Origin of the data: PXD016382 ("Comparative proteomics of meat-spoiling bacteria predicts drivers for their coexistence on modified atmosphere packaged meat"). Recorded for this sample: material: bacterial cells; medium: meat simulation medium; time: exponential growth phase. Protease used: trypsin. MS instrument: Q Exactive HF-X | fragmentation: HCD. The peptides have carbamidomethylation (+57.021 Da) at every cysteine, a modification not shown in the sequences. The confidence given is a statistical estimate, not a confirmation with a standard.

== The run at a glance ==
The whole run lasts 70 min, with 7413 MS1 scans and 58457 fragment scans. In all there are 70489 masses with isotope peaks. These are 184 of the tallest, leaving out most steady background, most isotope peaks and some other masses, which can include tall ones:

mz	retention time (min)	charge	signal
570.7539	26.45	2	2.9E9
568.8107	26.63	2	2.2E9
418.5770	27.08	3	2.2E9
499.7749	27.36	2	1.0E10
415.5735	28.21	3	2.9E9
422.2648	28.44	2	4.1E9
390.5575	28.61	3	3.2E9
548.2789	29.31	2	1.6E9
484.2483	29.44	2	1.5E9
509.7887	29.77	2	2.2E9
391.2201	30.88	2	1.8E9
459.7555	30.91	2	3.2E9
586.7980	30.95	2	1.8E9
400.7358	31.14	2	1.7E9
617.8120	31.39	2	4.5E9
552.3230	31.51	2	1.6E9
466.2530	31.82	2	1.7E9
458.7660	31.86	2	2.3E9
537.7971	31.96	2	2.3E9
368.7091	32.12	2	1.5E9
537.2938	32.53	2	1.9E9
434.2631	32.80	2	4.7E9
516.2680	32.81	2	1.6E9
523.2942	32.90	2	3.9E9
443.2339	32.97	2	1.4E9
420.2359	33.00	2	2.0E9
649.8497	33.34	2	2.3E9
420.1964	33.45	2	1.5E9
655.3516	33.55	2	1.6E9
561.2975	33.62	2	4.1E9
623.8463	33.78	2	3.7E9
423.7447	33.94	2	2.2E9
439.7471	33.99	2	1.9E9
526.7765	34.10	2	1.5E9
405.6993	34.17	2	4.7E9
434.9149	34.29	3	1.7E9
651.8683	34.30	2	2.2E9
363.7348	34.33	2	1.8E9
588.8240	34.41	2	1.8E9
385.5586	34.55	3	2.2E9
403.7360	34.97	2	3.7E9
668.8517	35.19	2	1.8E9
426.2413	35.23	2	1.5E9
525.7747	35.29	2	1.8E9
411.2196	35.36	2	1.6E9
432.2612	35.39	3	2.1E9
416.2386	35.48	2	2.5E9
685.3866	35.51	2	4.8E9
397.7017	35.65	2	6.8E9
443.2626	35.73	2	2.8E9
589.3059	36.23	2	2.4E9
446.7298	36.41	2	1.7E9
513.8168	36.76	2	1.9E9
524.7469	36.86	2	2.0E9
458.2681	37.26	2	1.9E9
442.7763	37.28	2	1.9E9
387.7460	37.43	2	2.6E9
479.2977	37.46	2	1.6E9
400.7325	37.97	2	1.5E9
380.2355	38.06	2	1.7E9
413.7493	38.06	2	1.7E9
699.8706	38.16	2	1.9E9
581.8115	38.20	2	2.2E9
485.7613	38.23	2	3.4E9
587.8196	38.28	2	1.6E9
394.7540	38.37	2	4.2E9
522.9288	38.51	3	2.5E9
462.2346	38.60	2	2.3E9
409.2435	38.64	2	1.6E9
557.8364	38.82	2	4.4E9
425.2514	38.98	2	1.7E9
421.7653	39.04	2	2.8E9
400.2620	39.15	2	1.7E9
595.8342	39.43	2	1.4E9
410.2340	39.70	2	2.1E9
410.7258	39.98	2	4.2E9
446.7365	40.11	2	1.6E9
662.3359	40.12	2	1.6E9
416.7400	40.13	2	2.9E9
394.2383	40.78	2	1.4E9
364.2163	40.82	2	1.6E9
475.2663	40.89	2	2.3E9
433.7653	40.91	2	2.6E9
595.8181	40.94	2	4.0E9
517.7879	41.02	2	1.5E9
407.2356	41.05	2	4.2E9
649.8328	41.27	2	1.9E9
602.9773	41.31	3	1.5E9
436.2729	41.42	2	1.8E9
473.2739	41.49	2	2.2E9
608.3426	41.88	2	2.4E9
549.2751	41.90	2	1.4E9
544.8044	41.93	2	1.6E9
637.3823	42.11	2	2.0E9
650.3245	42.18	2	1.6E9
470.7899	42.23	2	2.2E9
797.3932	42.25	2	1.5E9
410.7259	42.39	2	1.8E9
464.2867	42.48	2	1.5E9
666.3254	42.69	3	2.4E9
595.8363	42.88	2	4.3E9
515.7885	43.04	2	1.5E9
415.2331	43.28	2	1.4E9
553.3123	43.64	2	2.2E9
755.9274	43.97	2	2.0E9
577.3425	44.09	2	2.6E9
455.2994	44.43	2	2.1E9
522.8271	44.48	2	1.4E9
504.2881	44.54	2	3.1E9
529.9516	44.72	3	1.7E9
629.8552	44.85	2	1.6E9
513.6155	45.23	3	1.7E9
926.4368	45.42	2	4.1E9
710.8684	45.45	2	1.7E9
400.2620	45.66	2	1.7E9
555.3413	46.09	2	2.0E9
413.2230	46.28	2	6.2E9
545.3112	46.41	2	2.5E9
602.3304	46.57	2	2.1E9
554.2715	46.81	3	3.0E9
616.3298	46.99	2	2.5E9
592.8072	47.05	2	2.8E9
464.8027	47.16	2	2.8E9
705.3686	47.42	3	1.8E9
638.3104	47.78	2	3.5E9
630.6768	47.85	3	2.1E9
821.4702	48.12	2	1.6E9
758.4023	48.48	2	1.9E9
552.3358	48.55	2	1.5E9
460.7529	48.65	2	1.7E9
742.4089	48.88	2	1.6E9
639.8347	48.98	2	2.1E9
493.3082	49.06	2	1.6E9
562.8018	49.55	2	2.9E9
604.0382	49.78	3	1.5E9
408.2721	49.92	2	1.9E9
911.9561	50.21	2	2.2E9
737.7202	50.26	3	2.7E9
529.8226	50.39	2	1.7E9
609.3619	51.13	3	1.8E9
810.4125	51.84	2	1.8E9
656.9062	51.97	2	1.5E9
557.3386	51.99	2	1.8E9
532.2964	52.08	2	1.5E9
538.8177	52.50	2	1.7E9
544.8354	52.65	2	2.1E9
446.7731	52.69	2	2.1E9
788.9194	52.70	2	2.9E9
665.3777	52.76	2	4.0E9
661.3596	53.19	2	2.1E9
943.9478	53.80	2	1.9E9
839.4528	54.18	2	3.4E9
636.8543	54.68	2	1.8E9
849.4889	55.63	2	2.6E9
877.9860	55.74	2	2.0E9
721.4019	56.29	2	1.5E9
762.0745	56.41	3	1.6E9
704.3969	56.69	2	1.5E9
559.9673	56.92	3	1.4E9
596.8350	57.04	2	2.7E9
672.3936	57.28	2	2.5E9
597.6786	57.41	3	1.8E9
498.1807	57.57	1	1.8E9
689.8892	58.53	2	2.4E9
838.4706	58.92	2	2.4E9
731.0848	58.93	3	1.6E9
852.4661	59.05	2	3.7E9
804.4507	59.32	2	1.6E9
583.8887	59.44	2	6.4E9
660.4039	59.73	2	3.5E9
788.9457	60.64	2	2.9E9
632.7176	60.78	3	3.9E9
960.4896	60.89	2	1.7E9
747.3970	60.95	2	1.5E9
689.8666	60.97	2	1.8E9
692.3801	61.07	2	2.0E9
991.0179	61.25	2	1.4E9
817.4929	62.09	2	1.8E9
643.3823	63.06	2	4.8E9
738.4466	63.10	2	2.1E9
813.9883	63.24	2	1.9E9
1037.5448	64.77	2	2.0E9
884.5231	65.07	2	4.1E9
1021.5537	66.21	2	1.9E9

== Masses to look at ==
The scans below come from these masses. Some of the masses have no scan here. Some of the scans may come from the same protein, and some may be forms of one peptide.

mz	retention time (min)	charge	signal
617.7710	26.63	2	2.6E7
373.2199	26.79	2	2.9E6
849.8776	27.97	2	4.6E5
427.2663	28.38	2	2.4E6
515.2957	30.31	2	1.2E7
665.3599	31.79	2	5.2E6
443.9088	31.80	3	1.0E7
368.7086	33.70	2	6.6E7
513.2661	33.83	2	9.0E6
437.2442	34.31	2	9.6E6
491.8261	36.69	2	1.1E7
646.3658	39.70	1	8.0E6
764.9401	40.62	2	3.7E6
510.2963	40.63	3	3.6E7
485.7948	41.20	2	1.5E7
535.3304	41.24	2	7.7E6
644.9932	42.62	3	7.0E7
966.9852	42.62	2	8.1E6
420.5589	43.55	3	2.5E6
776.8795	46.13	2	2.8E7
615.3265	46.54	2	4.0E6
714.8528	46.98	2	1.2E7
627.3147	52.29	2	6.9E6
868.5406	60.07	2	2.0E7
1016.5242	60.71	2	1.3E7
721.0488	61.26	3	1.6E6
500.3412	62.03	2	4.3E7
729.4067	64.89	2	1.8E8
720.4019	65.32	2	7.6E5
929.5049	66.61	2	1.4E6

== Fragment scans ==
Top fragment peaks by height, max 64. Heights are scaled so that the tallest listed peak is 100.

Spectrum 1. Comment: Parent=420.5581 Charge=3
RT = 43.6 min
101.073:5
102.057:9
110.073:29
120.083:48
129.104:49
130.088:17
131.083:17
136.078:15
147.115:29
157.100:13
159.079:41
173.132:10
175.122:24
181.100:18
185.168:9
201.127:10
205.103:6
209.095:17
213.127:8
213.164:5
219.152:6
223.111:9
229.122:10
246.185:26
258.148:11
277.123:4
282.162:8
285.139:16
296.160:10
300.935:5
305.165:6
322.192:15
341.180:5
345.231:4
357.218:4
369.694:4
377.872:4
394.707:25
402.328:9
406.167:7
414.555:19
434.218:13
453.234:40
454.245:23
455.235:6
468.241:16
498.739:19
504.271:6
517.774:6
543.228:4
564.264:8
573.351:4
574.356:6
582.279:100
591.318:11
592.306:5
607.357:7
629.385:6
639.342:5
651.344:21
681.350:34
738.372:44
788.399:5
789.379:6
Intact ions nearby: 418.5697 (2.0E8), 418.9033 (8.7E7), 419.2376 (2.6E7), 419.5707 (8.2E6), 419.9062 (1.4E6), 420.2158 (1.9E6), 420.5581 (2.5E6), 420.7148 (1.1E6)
Match: QPVFHFEEVK - near certain
Source protein: Alpha-acetolactate decarboxylase (budA, A0A1D2KW41)
Interpreted peaks:
y_1-H2O	129.10
F immonium	120.08
H immonium	110.07
y_1	147.12
y_2	246.19
y_6^2	394.71
y_5	651.34
precursor-H2O^3	414.56
b_8-H2O^2	498.74
y_1-NH3	130.09
b_2-NH3	209.10
y_7^2	468.24
int FH	285.14
b_7-H2O^2	434.22
b_5-H2O	591.32
int EV-CO	201.13
int EV	229.12
b_5-H2O^2	296.16
E immonium	102.06
int FEE	406.17
y_4	504.27
b_4-NH3	455.24
b_5^2	305.17
y_8^2	517.77
y_6	788.40
a_1	101.07
int FE	277.12
b_6-H2O^2	369.69
y_3-H2O	357.22
int HFEE	543.23
y_9^3	377.87

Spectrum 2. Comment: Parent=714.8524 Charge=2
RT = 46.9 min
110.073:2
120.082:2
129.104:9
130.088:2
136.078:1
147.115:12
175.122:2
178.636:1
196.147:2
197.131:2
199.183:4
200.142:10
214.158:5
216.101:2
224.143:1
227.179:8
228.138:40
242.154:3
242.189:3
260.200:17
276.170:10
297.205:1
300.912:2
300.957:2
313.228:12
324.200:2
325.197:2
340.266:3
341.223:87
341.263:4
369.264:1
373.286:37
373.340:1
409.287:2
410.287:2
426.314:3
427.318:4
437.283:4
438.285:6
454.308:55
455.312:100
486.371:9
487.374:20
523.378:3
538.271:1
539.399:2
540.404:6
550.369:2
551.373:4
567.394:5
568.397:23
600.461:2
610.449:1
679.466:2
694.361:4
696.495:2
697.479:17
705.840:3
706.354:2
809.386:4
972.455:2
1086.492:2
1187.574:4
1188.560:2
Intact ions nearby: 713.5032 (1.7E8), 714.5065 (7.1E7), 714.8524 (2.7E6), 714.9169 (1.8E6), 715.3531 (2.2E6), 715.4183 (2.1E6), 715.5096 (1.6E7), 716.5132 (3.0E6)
Match: QLTNYDGVFDTR - very likely
Source protein: NADPH:quinone reductase (CNY62_03590, A0A1D2KBN5)
Interpreted peaks:
y_2	276.17
a_2	214.16
y_6	694.36
y_7	809.39
precursor-H2O^2	705.84
b_2	242.15
y_1	175.12
y_9	1086.49
b_3-H2O	325.20
y_8	972.46
F immonium	120.08
y_4	538.27
Y immonium	136.08
b_2-H2O	224.14

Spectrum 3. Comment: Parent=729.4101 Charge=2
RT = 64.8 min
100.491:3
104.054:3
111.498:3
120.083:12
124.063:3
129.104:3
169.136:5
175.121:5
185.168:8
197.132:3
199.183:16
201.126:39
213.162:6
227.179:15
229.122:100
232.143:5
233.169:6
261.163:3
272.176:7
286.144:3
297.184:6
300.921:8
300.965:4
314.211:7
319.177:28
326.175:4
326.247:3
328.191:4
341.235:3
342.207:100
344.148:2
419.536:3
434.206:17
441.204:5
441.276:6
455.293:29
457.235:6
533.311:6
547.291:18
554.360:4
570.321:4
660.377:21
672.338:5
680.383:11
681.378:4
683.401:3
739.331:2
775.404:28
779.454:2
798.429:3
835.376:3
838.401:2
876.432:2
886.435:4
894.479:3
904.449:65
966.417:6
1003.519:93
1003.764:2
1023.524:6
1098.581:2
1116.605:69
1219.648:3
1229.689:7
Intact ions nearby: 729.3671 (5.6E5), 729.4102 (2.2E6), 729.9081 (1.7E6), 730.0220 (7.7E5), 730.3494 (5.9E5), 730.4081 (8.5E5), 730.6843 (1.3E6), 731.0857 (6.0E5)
Match: DLIIVEDIIDSGR - near certain
Source protein: Hypoxanthine phosphoribosyltransferase (hpt, A0A1D2L0M0)
Interpreted peaks:
b_2	229.12
b_3	342.21
y_9	1003.52
y_10	1116.61
y_8	904.45
a_2	201.13
b_4	455.29
y_7	775.40
y_3	319.18
y_6	660.38
y_5	547.29
y_4	434.21
int LI-CO	199.18
int LI	227.18
int IV-CO	185.17
a_3	314.21
y_11	1229.69
int IVED	457.24
int IV	213.16
y_1	175.12
y_2	232.14
b_5	554.36
y_8-H2O	886.44
int IIV	326.25
b_6	683.40
b_7	798.43
int VED	344.15

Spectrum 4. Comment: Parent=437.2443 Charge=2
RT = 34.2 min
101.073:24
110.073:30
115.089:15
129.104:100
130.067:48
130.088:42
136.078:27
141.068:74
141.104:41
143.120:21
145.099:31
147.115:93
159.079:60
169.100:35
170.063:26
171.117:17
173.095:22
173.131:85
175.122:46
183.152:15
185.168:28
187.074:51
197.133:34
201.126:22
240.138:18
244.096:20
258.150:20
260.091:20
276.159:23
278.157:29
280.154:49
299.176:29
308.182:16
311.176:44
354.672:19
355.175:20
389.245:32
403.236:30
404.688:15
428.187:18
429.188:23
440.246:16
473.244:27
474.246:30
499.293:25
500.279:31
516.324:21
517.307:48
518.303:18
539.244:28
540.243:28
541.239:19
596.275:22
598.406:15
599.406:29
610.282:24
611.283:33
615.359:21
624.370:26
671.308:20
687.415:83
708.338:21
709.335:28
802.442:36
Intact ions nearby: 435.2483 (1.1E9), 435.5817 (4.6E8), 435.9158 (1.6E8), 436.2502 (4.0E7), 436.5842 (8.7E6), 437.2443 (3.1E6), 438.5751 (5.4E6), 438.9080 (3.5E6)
Match: ADGIQLEK - near certain
Source protein: NADPH:quinone reductase (CNY62_03590, A0A1D2KBN5)
Interpreted peaks:
y_1-H2O	129.10
y_1	147.12
y_6	687.42
a_2	159.08
b_2	187.07
y_4	517.31
y_1-NH3	130.09
y_7	802.44
y_3	389.25
y_4-NH3	500.28
int GIQ	299.18
y_4-H2O	499.29
Q immonium	101.07
y_2	276.16
y_2-H2O	258.15
b_3	244.10

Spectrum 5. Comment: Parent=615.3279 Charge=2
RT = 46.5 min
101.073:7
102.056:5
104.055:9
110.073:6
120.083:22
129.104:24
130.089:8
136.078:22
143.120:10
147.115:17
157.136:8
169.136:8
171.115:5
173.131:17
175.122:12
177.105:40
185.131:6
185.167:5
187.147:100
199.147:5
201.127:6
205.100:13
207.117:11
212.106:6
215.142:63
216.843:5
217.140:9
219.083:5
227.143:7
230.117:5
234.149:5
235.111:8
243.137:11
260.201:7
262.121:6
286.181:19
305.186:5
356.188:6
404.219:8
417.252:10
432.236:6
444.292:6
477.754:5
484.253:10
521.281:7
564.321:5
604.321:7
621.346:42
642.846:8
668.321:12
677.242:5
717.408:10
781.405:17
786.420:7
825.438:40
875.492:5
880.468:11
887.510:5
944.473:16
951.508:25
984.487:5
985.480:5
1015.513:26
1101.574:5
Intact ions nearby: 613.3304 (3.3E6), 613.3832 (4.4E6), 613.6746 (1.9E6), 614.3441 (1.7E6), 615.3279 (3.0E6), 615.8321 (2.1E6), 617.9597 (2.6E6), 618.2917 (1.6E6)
Match: TLAYLM[Oxidation]NM[Oxidation]LK - near certain
Source protein: Hypoxanthine phosphoribosyltransferase (hpt, A0A1D2L0M0)
Interpreted peaks:
a_2	187.15
b_2	215.14
y_8	1015.51
y_8-CH4SO	951.51
y_1-H2O	129.10
Y immonium	136.08
b_3	286.18
y_6	781.41
y_1	147.12
y_7	944.47
y_5	668.32
y_7-CH4SO	880.47
y_6-CH4SO	717.41
M immonium	104.06
y_1-NH3	130.09
y_4	521.28
y_2	260.20
y_5-CH4SO	604.32

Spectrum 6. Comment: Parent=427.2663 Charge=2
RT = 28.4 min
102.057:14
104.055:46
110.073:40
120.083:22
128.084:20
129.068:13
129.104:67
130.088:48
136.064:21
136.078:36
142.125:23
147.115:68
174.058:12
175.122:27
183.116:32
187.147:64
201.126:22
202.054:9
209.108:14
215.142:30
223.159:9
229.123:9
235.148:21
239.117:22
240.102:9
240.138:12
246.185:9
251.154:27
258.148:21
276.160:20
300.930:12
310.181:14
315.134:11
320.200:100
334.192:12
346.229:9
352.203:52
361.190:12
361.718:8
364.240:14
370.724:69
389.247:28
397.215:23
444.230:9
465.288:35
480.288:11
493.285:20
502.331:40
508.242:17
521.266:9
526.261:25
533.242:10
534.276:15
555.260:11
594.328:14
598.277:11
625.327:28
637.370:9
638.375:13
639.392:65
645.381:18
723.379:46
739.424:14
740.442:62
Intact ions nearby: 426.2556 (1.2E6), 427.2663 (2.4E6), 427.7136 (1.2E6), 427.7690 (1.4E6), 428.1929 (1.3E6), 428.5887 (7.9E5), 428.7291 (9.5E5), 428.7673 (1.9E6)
Match: ITHLIEK - near certain
Source protein: NADPH:quinone reductase (CNY62_03590, A0A1D2KBN5)
Interpreted peaks:
y_5^2	320.20
y_6^2	370.72
y_1	147.12
y_1-H2O	129.10
y_5	639.39
a_2	187.15
y_6	740.44
b_3	352.20
y_1-NH3	130.09
H immonium	110.07
y_4	502.33
b_4	465.29
b_2	215.14
y_3	389.25
int HL	251.15
int TH	239.12
y_2-H2O	258.15
int HLIE	493.29
y_2	276.16
E immonium	102.06
int HLI	364.24
b_3-H2O	334.19
int HL-CO	223.16
y_6-H2O^2	361.72

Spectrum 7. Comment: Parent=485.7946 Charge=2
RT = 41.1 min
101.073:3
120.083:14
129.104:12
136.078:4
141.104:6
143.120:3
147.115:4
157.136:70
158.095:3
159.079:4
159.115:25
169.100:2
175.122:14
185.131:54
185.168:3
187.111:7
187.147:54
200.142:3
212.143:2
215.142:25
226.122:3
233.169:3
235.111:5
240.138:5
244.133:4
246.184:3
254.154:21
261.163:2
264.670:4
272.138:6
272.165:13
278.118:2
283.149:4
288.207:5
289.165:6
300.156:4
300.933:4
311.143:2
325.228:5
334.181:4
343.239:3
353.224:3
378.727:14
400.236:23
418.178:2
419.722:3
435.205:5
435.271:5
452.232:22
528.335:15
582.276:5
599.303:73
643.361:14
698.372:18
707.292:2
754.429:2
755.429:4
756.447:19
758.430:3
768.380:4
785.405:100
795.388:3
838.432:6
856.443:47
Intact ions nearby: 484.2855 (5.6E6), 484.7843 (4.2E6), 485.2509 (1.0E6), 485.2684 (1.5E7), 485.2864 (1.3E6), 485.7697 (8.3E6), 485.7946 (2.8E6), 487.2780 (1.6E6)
Match: TLLDKPAGR - near certain
Source protein: Hypoxanthine phosphoribosyltransferase (hpt, A0A1D2L0M0)
Interpreted peaks:
a_2	187.15
b_2	215.14
y_4	400.24
y_7	756.45
y_5	528.34
y_1	175.12
y_6	643.36
y_7^2	378.73
y_8^2	435.27
y_5^2	264.67
int PAG	226.12
y_1-NH3	158.10

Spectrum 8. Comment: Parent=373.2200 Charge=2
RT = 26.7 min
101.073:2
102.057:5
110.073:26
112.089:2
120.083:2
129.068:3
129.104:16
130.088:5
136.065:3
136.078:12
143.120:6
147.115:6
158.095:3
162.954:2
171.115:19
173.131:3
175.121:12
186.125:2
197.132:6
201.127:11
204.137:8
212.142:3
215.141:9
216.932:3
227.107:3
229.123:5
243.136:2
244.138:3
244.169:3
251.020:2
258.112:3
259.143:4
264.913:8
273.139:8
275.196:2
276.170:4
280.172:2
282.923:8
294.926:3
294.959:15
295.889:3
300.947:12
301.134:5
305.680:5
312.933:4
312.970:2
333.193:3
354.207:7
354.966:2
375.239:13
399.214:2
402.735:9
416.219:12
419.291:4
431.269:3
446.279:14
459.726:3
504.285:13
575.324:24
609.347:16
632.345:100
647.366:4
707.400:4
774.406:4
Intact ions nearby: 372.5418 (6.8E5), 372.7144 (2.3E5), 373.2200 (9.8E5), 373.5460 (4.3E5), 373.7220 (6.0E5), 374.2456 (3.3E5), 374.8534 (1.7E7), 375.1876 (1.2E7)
Match: IGAEVTR - near certain
Source protein: NADPH:quinone reductase (CNY62_03590, A0A1D2KBN5)
Interpreted peaks:
y_6	632.35
y_5	575.32
b_2	171.12
y_4	504.29
y_3	375.24
y_1	175.12
a_2	143.12
E immonium	102.06
y_2-NH3	259.14
y_2	276.17
y_1-NH3	158.10
int GAE	258.11
R-NH3 immonium	112.09

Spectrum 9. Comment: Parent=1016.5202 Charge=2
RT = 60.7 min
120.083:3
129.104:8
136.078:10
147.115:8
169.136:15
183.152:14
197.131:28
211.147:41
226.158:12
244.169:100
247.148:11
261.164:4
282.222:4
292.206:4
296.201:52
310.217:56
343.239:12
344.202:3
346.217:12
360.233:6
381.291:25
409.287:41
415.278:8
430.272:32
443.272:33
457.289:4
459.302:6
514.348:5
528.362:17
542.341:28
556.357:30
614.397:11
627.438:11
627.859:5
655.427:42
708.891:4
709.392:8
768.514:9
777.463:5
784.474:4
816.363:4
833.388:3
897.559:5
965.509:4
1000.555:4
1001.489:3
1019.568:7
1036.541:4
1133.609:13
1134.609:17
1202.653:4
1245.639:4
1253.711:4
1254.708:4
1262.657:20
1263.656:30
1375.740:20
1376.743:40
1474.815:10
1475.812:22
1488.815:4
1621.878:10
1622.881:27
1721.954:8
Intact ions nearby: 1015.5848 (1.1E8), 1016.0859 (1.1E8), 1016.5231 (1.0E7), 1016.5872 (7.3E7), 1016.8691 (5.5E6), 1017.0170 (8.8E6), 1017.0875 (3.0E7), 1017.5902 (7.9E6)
Match: IFTFEETQAALDYVEAGK - toss-up
Source protein: NADPH:quinone reductase (CNY62_03590, A0A1D2KBN5), if the peptide is right
Interpreted peaks:
Y immonium	136.08
y_1	147.12
b_2	261.16
y_9	965.51
y_10	1036.54
F immonium	120.08
b_3-H2O	344.20

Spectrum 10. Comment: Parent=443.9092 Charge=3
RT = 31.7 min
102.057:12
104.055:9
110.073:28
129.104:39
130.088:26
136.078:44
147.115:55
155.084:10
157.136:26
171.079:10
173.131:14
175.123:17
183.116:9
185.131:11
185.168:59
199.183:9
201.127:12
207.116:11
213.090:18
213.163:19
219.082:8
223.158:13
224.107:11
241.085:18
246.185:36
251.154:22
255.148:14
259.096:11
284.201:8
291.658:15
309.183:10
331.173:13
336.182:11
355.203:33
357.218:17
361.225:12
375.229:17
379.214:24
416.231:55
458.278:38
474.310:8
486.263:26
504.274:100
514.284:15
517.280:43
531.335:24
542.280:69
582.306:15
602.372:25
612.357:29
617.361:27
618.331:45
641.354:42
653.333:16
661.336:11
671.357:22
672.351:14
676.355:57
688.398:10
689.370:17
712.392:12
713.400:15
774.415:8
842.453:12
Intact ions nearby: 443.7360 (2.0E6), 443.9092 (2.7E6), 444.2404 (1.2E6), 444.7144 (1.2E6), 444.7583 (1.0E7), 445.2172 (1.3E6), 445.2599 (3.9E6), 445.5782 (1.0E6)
Match: HLGAYVATTGSPR - near certain
Source protein: NADPH:quinone reductase (CNY62_03590, A0A1D2KBN5)
Interpreted peaks:
b_5	542.28
y_4	416.23
y_6	618.33
Y immonium	136.08
y_5	517.28
b_6	641.35
H immonium	110.07
b_10^2	486.26
b_4	379.21
b_2	251.15
y_7-H2O	671.36
y_1	175.12
y_7	689.37
a_5	514.28
y_2-NH3	255.15
a_2	223.16
b_7	712.39
y_7-H2O^2	336.18

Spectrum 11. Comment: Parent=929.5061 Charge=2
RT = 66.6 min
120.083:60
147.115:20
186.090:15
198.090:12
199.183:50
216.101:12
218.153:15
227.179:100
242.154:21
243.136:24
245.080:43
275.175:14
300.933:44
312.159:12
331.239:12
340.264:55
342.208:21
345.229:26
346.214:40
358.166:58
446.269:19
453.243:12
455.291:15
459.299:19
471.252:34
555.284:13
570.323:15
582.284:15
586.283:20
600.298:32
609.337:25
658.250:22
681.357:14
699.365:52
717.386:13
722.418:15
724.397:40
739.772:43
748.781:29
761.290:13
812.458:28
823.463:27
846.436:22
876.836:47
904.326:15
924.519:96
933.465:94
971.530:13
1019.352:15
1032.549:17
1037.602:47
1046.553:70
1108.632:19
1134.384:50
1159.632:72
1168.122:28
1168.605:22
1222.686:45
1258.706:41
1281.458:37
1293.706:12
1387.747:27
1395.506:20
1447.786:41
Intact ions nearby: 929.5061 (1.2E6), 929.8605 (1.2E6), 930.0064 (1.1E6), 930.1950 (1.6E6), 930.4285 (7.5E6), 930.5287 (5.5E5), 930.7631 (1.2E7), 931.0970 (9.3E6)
Match: EDILEVLISEEEIAQK - near certain
Source protein: Hypoxanthine phosphoribosyltransferase (hpt, A0A1D2L0M0)
Interpreted peaks:
y_8	933.47
y_10	1159.63
y_9	1046.55
b_3	358.17
b_6	699.37
b_2	245.08
y_11	1258.71
y_3	346.21
b_4	471.25
b_5	600.30
b_7	812.46
y_12	1387.75
y_7	846.44
int DIL	342.21
y_1	147.12
y_4	459.30
b_5-H2O	582.28
int ILEV	455.29
y_2	275.18
b_6-H2O	681.36
y_6	717.39
b_4-H2O	453.24

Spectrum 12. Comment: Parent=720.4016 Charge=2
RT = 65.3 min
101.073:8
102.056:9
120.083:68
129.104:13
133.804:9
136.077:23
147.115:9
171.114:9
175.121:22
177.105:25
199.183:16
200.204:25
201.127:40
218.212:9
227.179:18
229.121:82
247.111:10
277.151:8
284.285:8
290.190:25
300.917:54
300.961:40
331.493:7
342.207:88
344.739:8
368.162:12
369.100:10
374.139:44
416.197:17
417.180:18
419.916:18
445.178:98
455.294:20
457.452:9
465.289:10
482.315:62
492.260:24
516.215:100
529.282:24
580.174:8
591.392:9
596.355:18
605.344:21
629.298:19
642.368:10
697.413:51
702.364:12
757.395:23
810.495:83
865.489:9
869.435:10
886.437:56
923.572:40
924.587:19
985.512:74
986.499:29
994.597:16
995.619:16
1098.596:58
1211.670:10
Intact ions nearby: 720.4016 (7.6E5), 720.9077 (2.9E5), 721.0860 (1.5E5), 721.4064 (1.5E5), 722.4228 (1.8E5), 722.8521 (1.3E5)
Against scan 3, the neutral mass is about 18.02 Da lighter. Shared peaks include that scan's b_2, b_3, b_4 and y_1. Shifted by that mass: scan 3's y_4 to 416.20, y_5 to 529.28, y_6 to 642.37, y_7 to 757.40, y_8 to 886.44.
Match: DLIIVEDIID[Dehydrated]SGR - very likely
Source protein: Hypoxanthine phosphoribosyltransferase (hpt, A0A1D2L0M0)
Interpreted peaks:
b_3	342.21
b_2	229.12
y_9	985.51
y_10	1098.60
y_8	886.44
a_2	201.13
y_5	529.28
y_7	757.40
y_1	175.12
b_4	455.29
y_4	416.20
y_6	642.37
y_11	1211.67
E immonium	102.06

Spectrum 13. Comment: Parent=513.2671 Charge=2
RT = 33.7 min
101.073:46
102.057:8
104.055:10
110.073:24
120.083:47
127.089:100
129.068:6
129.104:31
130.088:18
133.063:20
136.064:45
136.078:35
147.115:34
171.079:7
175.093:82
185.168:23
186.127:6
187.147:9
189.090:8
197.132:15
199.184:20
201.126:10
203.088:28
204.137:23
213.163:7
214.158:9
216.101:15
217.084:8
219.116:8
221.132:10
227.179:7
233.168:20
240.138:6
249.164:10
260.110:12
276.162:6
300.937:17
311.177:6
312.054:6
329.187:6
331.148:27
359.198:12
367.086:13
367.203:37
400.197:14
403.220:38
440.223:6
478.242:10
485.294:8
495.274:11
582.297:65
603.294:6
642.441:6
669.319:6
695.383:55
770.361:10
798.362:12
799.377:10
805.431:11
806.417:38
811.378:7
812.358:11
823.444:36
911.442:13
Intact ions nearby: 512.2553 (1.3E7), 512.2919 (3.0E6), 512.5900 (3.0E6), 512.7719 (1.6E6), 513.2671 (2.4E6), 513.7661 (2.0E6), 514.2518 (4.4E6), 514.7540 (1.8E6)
Match: AMQISQYGK - near certain
Source protein: NADPH:quinone reductase (CNY62_03590, A0A1D2KBN5)
Interpreted peaks:
a_2	175.09
y_5	582.30
y_6	695.38
Q immonium	101.07
y_7-NH3	806.42
y_7-H2O^2	403.22
y_3	367.20
y_7	823.44
Y immonium	136.08
y_1	147.12
y_1-H2O	129.10
b_2	203.09
b_3	331.15
y_2	204.14
y_1-NH3	130.09
int SQ	216.10
int MQ	260.11
y_7-H2O	805.43
M immonium	104.06
int IS	201.13
int QIS-H2O	311.18
y_2-H2O	186.13
int QIS	329.19

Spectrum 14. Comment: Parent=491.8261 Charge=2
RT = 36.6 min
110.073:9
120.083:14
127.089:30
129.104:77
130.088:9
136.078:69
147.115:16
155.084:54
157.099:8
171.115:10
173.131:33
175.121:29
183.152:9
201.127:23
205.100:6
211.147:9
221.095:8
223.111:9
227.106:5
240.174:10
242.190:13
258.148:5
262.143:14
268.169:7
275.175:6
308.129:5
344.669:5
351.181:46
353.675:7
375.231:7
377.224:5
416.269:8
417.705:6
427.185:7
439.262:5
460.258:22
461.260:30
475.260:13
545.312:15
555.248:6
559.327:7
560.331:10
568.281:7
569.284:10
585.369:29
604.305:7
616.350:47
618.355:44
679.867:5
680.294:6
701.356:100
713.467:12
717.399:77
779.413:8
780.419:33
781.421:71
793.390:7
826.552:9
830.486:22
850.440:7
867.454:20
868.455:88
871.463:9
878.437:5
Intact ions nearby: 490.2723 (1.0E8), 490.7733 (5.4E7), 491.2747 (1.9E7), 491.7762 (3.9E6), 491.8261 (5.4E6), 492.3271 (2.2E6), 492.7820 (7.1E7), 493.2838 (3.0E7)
Match: GVIKPIIDK - very likely
Source protein: NADPH:quinone reductase (CNY62_03590, A0A1D2KBN5)
Interpreted peaks:
a_2	129.10
y_5	585.37
y_1	147.12
y_2	262.14
a_3	242.19
y_6	713.47
y_1-NH3	130.09
y_7	826.55
b_2	157.10
y_3	375.23
Probable second peptide in the scan: GPITAEIQR, charge 2, m/z 492.78; its peaks: b_2 155.08, y_1 175.12, b_3 268.17, y_3 416.27, y_4 545.31, y_5 616.35, y_6 717.40, y_7 830.49

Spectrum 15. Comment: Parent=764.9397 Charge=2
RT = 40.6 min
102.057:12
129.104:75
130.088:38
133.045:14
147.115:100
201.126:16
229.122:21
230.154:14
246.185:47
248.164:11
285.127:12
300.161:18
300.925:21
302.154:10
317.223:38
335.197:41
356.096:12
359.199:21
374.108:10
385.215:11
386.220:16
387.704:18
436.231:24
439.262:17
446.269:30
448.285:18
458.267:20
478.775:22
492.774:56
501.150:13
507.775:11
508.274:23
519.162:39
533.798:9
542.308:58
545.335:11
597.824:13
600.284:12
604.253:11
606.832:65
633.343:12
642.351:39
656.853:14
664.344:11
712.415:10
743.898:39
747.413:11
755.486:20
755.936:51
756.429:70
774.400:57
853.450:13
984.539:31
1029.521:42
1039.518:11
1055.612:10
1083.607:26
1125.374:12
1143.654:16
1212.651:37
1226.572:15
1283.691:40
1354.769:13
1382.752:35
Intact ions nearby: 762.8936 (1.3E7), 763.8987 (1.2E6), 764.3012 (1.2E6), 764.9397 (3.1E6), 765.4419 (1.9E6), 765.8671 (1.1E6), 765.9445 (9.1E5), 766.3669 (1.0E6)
Match: QTRPYQPLVEAVK - near certain
Source protein: Alpha-acetolactate decarboxylase (budA, A0A1D2KW41)
Interpreted peaks:
y_1	147.12
y_1-H2O	129.10
precursor-NH3^2	756.43
b_10^2	606.83
b_9^2	542.31
b_6	774.40
b_8^2	492.77
precursor-H2O^2	755.94
y_2	246.19
b_11	1283.69
b_11^2	642.35
y_1-NH3	130.09
y_3	317.22
b_10	1212.65
b_12	1382.75
b_8	984.54
y_4	446.27
b_9	1083.61
b_7^2	436.23
int VE	229.12
b_6^2	387.70
int VEA	300.16
int PLVE	439.26
b_3	386.22
int VE-CO	201.13
y_10	1143.65
b_10-H2O^2	597.82
b_7-H2O	853.45
a_12	1354.77
E immonium	102.06
b_11-H2O^2	633.34
y_5	545.34
a_9	1055.61
b_9-NH3^2	533.80

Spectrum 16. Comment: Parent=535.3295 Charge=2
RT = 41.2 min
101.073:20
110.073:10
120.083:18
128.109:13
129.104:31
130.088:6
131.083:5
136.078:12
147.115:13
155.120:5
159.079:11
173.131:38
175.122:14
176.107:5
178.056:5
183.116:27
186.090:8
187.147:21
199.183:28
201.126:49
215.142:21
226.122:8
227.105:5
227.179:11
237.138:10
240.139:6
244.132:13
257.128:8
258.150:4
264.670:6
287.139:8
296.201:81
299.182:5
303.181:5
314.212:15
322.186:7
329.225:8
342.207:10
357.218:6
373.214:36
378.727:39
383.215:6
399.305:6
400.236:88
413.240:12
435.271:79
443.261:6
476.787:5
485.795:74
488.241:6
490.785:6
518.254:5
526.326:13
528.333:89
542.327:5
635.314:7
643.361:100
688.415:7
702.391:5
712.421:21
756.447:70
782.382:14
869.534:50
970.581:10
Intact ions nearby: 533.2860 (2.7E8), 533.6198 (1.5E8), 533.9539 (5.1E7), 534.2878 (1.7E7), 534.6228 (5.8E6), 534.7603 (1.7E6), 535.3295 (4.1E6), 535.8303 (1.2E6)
Relative to scan 7, the neutral mass is about 99.07 Da heavier. Recurring here: scan 7's y_1, y_4, y_5, y_5^2, y_6, y_7, y_7^2 and y_8^2. Moved by the same mass: scan 7's b_2 to 314.21 (b_3 here).
Match: VTLLDKPAGR - near certain
Source protein: Hypoxanthine phosphoribosyltransferase (hpt, A0A1D2L0M0)
Interpreted peaks:
y_6	643.36
y_5	528.33
y_4	400.24
b_3-H2O	296.20
y_8^2	435.27
y_9^2	485.80
y_7	756.45
y_8	869.53
b_2	201.13
y_7^2	378.73
a_2	173.13
int LL-CO	199.18
b_2-H2O	183.12
int TL-CO	187.15
int TL	215.14
b_3	314.21
y_1	175.12
int DK	244.13
precursor-H2O^2	526.33
int LL	227.18
y_9	970.58
int LLD	342.21
int PAG	226.12
y_6^2	322.19
y_5^2	264.67
int LDK	357.22
y_9-H2O^2	476.79
b_5	542.33
y_3	303.18

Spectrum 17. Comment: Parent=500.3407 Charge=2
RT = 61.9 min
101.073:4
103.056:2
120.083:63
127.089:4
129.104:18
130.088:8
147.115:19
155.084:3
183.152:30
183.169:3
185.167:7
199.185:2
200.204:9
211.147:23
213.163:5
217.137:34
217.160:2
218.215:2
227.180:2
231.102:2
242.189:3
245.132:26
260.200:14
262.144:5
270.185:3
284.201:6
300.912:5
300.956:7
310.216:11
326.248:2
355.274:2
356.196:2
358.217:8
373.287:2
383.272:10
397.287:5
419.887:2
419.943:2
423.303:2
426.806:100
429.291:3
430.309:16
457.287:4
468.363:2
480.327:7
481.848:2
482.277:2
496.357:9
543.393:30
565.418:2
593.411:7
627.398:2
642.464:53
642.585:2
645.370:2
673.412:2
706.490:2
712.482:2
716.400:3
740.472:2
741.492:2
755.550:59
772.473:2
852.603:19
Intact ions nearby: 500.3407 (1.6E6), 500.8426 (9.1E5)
Match: FPLVIGILK - near certain
Source protein: Hypoxanthine phosphoribosyltransferase (hpt, A0A1D2L0M0)
Interpreted peaks:
y_8^2	426.81
F immonium	120.08
y_7	755.55
y_6	642.46
a_2	217.14
int PL-CO	183.15
y_5	543.39
b_2	245.13
int PL	211.15
y_8	852.60
y_1	147.12
y_1-H2O	129.10
y_4	430.31
y_2	260.20
int PLV	310.22
int LVIG	383.27
b_3	358.22
y_1-NH3	130.09
int LV-CO	185.17
int PLVIGI	593.41
int PLVIG	480.33
int IGI	284.20
int IGIL	397.29
int LV	213.16
b_4	457.29
y_2-H2O	242.19
a_4	429.29
int VIG	270.19
int IL	227.18
y_3	373.29
int PLVI	423.30
int LVI	326.25
b_6	627.40
y_3-H2O	355.27
int IL-CO	199.19

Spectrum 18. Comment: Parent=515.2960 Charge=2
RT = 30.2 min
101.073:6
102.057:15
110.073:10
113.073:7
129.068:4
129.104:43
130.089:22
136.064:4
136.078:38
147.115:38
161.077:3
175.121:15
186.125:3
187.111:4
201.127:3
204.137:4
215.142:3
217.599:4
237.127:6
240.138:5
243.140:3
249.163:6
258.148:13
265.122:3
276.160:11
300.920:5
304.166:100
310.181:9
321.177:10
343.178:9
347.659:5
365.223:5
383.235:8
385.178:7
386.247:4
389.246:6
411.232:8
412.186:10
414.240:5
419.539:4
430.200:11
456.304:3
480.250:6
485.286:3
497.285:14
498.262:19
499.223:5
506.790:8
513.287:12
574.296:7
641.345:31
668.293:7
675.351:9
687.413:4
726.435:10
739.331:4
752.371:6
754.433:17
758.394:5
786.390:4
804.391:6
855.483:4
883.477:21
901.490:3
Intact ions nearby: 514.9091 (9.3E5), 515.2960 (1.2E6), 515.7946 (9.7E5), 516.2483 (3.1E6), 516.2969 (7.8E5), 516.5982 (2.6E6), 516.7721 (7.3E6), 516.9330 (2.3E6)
Relative to scan 4, this peptide measures about 156.10 Da heavier. The peaks in common include that scan's y_1, y_2, y_3 and y_6. Moved by the same mass: that scan's b_2 to 343.18 (b_3 here).
Match: RADGIQLEK - near certain
Source protein: NADPH:quinone reductase (CNY62_03590, A0A1D2KBN5)
Interpreted peaks:
y_1-H2O	129.10
y_1	147.12
b_6	641.35
y_1-NH3	130.09
b_8	883.48
b_7	754.43
E immonium	102.06
y_2-H2O	258.15
b_5	513.29
y_2	276.16
b_6^2	321.18
a_7	726.44
b_3	343.18
Q immonium	101.07
y_3	389.25
y_6	687.41
a_8	855.48
Probable second peptide in the scan: VMHENGAETYTYK, charge 3, m/z 514.91; its peaks: y_2 310.18, y_3 411.23, y_4 574.30, b_6 668.29, b_7 739.33, y_6 804.39

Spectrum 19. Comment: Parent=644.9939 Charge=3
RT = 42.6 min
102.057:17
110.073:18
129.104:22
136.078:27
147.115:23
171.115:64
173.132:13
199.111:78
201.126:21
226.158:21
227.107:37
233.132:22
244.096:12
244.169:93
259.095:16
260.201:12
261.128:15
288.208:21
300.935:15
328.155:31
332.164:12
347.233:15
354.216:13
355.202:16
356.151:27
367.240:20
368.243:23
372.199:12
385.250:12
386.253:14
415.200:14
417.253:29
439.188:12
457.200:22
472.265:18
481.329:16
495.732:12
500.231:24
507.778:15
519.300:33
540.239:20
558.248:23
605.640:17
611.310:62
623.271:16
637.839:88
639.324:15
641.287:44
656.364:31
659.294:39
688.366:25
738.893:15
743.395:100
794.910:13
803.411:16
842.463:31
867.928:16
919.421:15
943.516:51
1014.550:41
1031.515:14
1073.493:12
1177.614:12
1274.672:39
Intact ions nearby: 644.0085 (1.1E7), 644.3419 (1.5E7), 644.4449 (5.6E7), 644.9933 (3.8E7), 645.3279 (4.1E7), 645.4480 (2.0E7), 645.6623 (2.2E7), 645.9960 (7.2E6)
Match: TPEETTPYATVSHFQPK - near certain
Source protein: Alpha-acetolactate decarboxylase (budA, A0A1D2KW41)
Interpreted peaks:
y_6	743.40
y_2	244.17
y_11^2	637.84
b_2	199.11
a_2	171.12
y_16^3	611.31
y_8	943.52
b_6-H2O	641.29
y_9	1014.55
b_6	659.29
y_11	1274.67
int PE	227.11
y_4	519.30
y_5	656.36
b_3	328.16
y_7	842.46
int PEE	356.15
Y immonium	136.08
y_12^2	688.37
int SHFQ	500.23
y_1	147.12
b_5	558.25
b_4	457.20
int PY-CO	233.13
y_1-H2O	129.10
y_2-H2O	226.16
int TV	201.13
b_5-H2O	540.24
H immonium	110.07
y_8^2	472.27
E immonium	102.06
y_14^2	803.41
y_15^2	867.93
int EE	259.10
y_3-NH3	355.20
b_8	919.42
y_9^2	507.78
int PY	261.13
y_13^2	738.89
int TV-CO	173.13
y_3-H2O	354.22
int PYA	332.16
y_10	1177.61
b_4-H2O	439.19
b_10-H2O	1073.49
y_6^2	372.20

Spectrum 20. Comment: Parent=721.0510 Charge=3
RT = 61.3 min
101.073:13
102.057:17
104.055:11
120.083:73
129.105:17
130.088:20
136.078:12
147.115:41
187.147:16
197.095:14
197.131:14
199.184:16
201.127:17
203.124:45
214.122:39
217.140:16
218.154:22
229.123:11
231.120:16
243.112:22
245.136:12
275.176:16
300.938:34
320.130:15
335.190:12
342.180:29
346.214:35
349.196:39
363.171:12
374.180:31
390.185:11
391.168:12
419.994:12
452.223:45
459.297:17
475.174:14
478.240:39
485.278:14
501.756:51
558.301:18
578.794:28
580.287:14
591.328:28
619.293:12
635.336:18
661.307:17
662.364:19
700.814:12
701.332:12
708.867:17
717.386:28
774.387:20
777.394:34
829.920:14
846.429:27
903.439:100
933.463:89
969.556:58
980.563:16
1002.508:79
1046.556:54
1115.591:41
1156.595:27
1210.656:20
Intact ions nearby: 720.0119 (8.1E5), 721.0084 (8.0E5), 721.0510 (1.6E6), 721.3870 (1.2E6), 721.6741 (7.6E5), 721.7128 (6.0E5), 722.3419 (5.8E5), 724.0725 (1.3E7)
Against scan 11, the neutral mass is about 303.13 Da heavier. Shared peaks include scan 11's y_1, y_2, y_3, y_4, y_6, y_7, y_8 and y_9. Shifted by that mass: scan 11's b_3 to 661.31 (b_5 here), b_4 to 774.39 (b_6 here), b_5 to 903.44 (b_7 here), b_6 to 1002.51 (b_8 here), b_7 to 1115.59 (b_9 here).
Match: M[Oxidation]REDILEVLISEEEIAQK - near certain
Source protein: Hypoxanthine phosphoribosyltransferase (hpt, A0A1D2L0M0)
Interpreted peaks:
b_7	903.44
y_8	933.46
b_8	1002.51
y_9	1046.56
b_8^2	501.76
b_7^2	452.22
y_1	147.12
b_9	1115.59
y_3	346.21
y_6	717.39
y_7	846.43
b_10-H2O	1210.66
b_6	774.39
y_1-NH3	130.09
b_9^2	558.30
E immonium	102.06
y_1-H2O	129.11
b_5	661.31
int IS	201.13
y_4	459.30
y_2	275.18
int SEEE	475.17
Q immonium	101.07
M immonium	104.06
int DI	229.12

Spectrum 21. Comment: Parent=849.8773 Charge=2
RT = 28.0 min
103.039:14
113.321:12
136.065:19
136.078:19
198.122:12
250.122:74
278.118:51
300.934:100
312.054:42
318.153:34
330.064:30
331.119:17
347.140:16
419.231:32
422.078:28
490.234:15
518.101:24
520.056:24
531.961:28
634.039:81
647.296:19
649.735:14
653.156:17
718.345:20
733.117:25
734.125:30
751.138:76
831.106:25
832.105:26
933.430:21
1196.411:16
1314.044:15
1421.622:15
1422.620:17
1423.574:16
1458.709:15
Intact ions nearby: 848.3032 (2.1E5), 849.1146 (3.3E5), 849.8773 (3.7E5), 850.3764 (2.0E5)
Match: NYSNGTENTDLKGGDN - very likely
Source protein: Phage portal protein (CNY62_02475, A0A291BW59)
Interpreted peaks:
a_2	250.12
b_2	278.12
y_9	933.43
y_7	718.35
Y immonium	136.08
y_14 isotope	1422.62
b_3-H2O	347.14
y_14	1421.62
y_5	490.23

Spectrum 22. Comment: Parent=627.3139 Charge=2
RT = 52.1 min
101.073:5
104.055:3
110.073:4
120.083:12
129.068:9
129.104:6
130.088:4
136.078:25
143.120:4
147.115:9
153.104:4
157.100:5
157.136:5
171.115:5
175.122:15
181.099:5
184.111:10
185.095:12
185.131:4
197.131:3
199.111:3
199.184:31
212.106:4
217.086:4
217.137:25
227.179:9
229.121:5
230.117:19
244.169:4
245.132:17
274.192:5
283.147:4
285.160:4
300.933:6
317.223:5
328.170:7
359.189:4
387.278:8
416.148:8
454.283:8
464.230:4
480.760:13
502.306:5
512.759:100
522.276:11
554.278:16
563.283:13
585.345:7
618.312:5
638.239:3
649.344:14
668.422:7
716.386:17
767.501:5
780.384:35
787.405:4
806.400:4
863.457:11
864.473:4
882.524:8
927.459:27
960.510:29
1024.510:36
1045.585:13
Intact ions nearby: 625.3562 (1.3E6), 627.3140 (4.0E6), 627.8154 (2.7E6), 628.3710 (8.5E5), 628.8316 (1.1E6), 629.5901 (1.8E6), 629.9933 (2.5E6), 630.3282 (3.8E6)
Match: GATPFMM[Oxidation]DLVR - near certain
Source protein: Hypoxanthine phosphoribosyltransferase (hpt, A0A1D2L0M0)
Interpreted peaks:
y_8^2	512.76
y_8	1024.51
y_6	780.38
y_8-CH4SO	960.51
y_7	927.46
int PF-CO	217.14
b_3	230.12
int PF	245.13
y_6-CH4SO	716.39
y_9-H2O^2	554.28
y_1	175.12
y_5	649.34
y_8-CH4SO^2	480.76
y_9^2	563.28
F immonium	120.08
y_7-CH4SO	863.46
b_2	129.07
y_3	387.28
y_5-CH4SO	585.35
int TP-H2O	181.10
precursor-H2O^2	618.31
y_4	502.31
int TP-CO	171.12
a_2	101.07
y_2	274.19
int DL	229.12
y_7^2	464.23
b_3-H2O	212.11
int PFMM[Oxidation]D	638.24
M immonium	104.06
int TP	199.11

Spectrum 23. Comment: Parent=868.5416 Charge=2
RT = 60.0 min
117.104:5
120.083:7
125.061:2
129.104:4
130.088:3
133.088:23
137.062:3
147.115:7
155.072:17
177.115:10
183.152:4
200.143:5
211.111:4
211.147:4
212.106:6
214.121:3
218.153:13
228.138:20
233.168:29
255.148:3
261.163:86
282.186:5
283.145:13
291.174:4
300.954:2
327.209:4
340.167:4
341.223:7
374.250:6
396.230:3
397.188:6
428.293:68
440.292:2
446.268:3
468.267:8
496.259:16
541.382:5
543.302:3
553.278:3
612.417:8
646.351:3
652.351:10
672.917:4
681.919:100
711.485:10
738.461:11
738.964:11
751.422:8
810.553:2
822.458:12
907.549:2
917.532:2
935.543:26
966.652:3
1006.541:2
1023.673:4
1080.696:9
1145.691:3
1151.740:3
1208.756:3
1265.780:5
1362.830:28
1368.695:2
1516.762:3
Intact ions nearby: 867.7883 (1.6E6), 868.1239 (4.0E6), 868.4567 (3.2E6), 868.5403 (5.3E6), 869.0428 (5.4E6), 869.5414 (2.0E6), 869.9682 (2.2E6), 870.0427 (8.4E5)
Match: IFIPGGAGGVGVVAIPIAK - near certain
Source protein: NADPH:quinone reductase (CNY62_03590, A0A1D2KBN5)
Interpreted peaks:
y_16^2	681.92
b_2	261.16
y_4	428.29
a_2	233.17
y_16	1362.83
y_2	218.15
int PGGA	283.15
y_17^2 isotope	738.96
y_17^2	738.46
y_7	711.49
y_12	1080.70
y_6	612.42
y_1	147.12
F immonium	120.08
int PGGAGG	397.19
b_3	374.25
int PGG	212.11
int AIP	282.19
y_5	541.38
y_2-H2O	200.14
y_15	1265.78
int PGGAG	340.17
int IP	211.15
int GVVA	327.21
y_11	1023.67
int IP-CO	183.15
y_1-H2O	129.10
int GGV	214.12
y_1-NH3	130.09
y_10	966.65
y_14	1208.76
y_13	1151.74
y_8	810.55

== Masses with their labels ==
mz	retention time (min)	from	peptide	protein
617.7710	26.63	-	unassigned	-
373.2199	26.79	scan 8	IGAEVTR	NADPH:quinone reductase (A0A1D2KBN5)
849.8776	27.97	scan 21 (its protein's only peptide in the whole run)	NYSNGTENTDLKGGDN	Phage portal protein (A0A291BW59) (rests on one peptide)
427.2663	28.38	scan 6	ITHLIEK	NADPH:quinone reductase (A0A1D2KBN5)
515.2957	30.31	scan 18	RADGIQLEK	NADPH:quinone reductase (A0A1D2KBN5)
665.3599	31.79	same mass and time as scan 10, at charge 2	HLGAYVATTGSPR	NADPH:quinone reductase (A0A1D2KBN5)
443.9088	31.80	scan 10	HLGAYVATTGSPR	NADPH:quinone reductase (A0A1D2KBN5)
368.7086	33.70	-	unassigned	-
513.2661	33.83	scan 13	AMQISQYGK	NADPH:quinone reductase (A0A1D2KBN5)
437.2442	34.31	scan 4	ADGIQLEK	NADPH:quinone reductase (A0A1D2KBN5)
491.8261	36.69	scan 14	GVIKPIIDK	NADPH:quinone reductase (A0A1D2KBN5)
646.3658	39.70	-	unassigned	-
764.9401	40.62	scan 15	QTRPYQPLVEAVK	budA
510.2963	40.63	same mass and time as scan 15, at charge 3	QTRPYQPLVEAVK	budA
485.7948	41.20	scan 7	TLLDKPAGR	hpt
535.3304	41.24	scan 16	VTLLDKPAGR	hpt
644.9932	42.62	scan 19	TPEETTPYATVSHFQPK	budA
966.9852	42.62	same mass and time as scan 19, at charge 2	TPEETTPYATVSHFQPK	budA
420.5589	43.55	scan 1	QPVFHFEEVK	budA
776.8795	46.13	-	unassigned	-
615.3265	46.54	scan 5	TLAYLM[Oxidation]NM[Oxidation]LK	hpt
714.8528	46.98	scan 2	QLTNYDGVFDTR	NADPH:quinone reductase (A0A1D2KBN5)
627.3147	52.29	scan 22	GATPFMM[Oxidation]DLVR	hpt
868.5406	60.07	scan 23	IFIPGGAGGVGVVAIPIAK	NADPH:quinone reductase (A0A1D2KBN5)
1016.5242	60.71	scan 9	IFTFEETQAALDYVEAGK (uncertain)	NADPH:quinone reductase (A0A1D2KBN5), if the peptide is right
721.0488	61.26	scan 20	M[Oxidation]REDILEVLISEEEIAQK	hpt
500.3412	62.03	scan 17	FPLVIGILK	hpt
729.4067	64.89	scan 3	DLIIVEDIIDSGR	hpt
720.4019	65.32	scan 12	DLIIVEDIID[Dehydrated]SGR	hpt
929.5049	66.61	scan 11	EDILEVLISEEEIAQK	hpt

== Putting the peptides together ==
- Scans 1, 15 and 19: 3 peptides of Alpha-acetolactate decarboxylase (budA, A0A1D2KW41). These scans cover residues 70-86, 135-147 and 149-158 of its 240 residues.
- Scans 2, 4, 6, 8, 10, 13, 14, 18 and 23: 9 peptides of NADPH:quinone reductase (CNY62_03590, A0A1D2KBN5). These scans cover residues 3-11, 74-80, 148-179, 203-214 and 281-305 of its 337 residues. Scan 9 may belong here too.
- Scans 3, 5, 7, 11, 12, 16, 17, 20 and 22: 8 peptides of Hypoxanthine phosphoribosyltransferase (hpt, A0A1D2L0M0). These scans cover residues 1-18, 34-53, 93-115 and 125-134 of its 179 residues.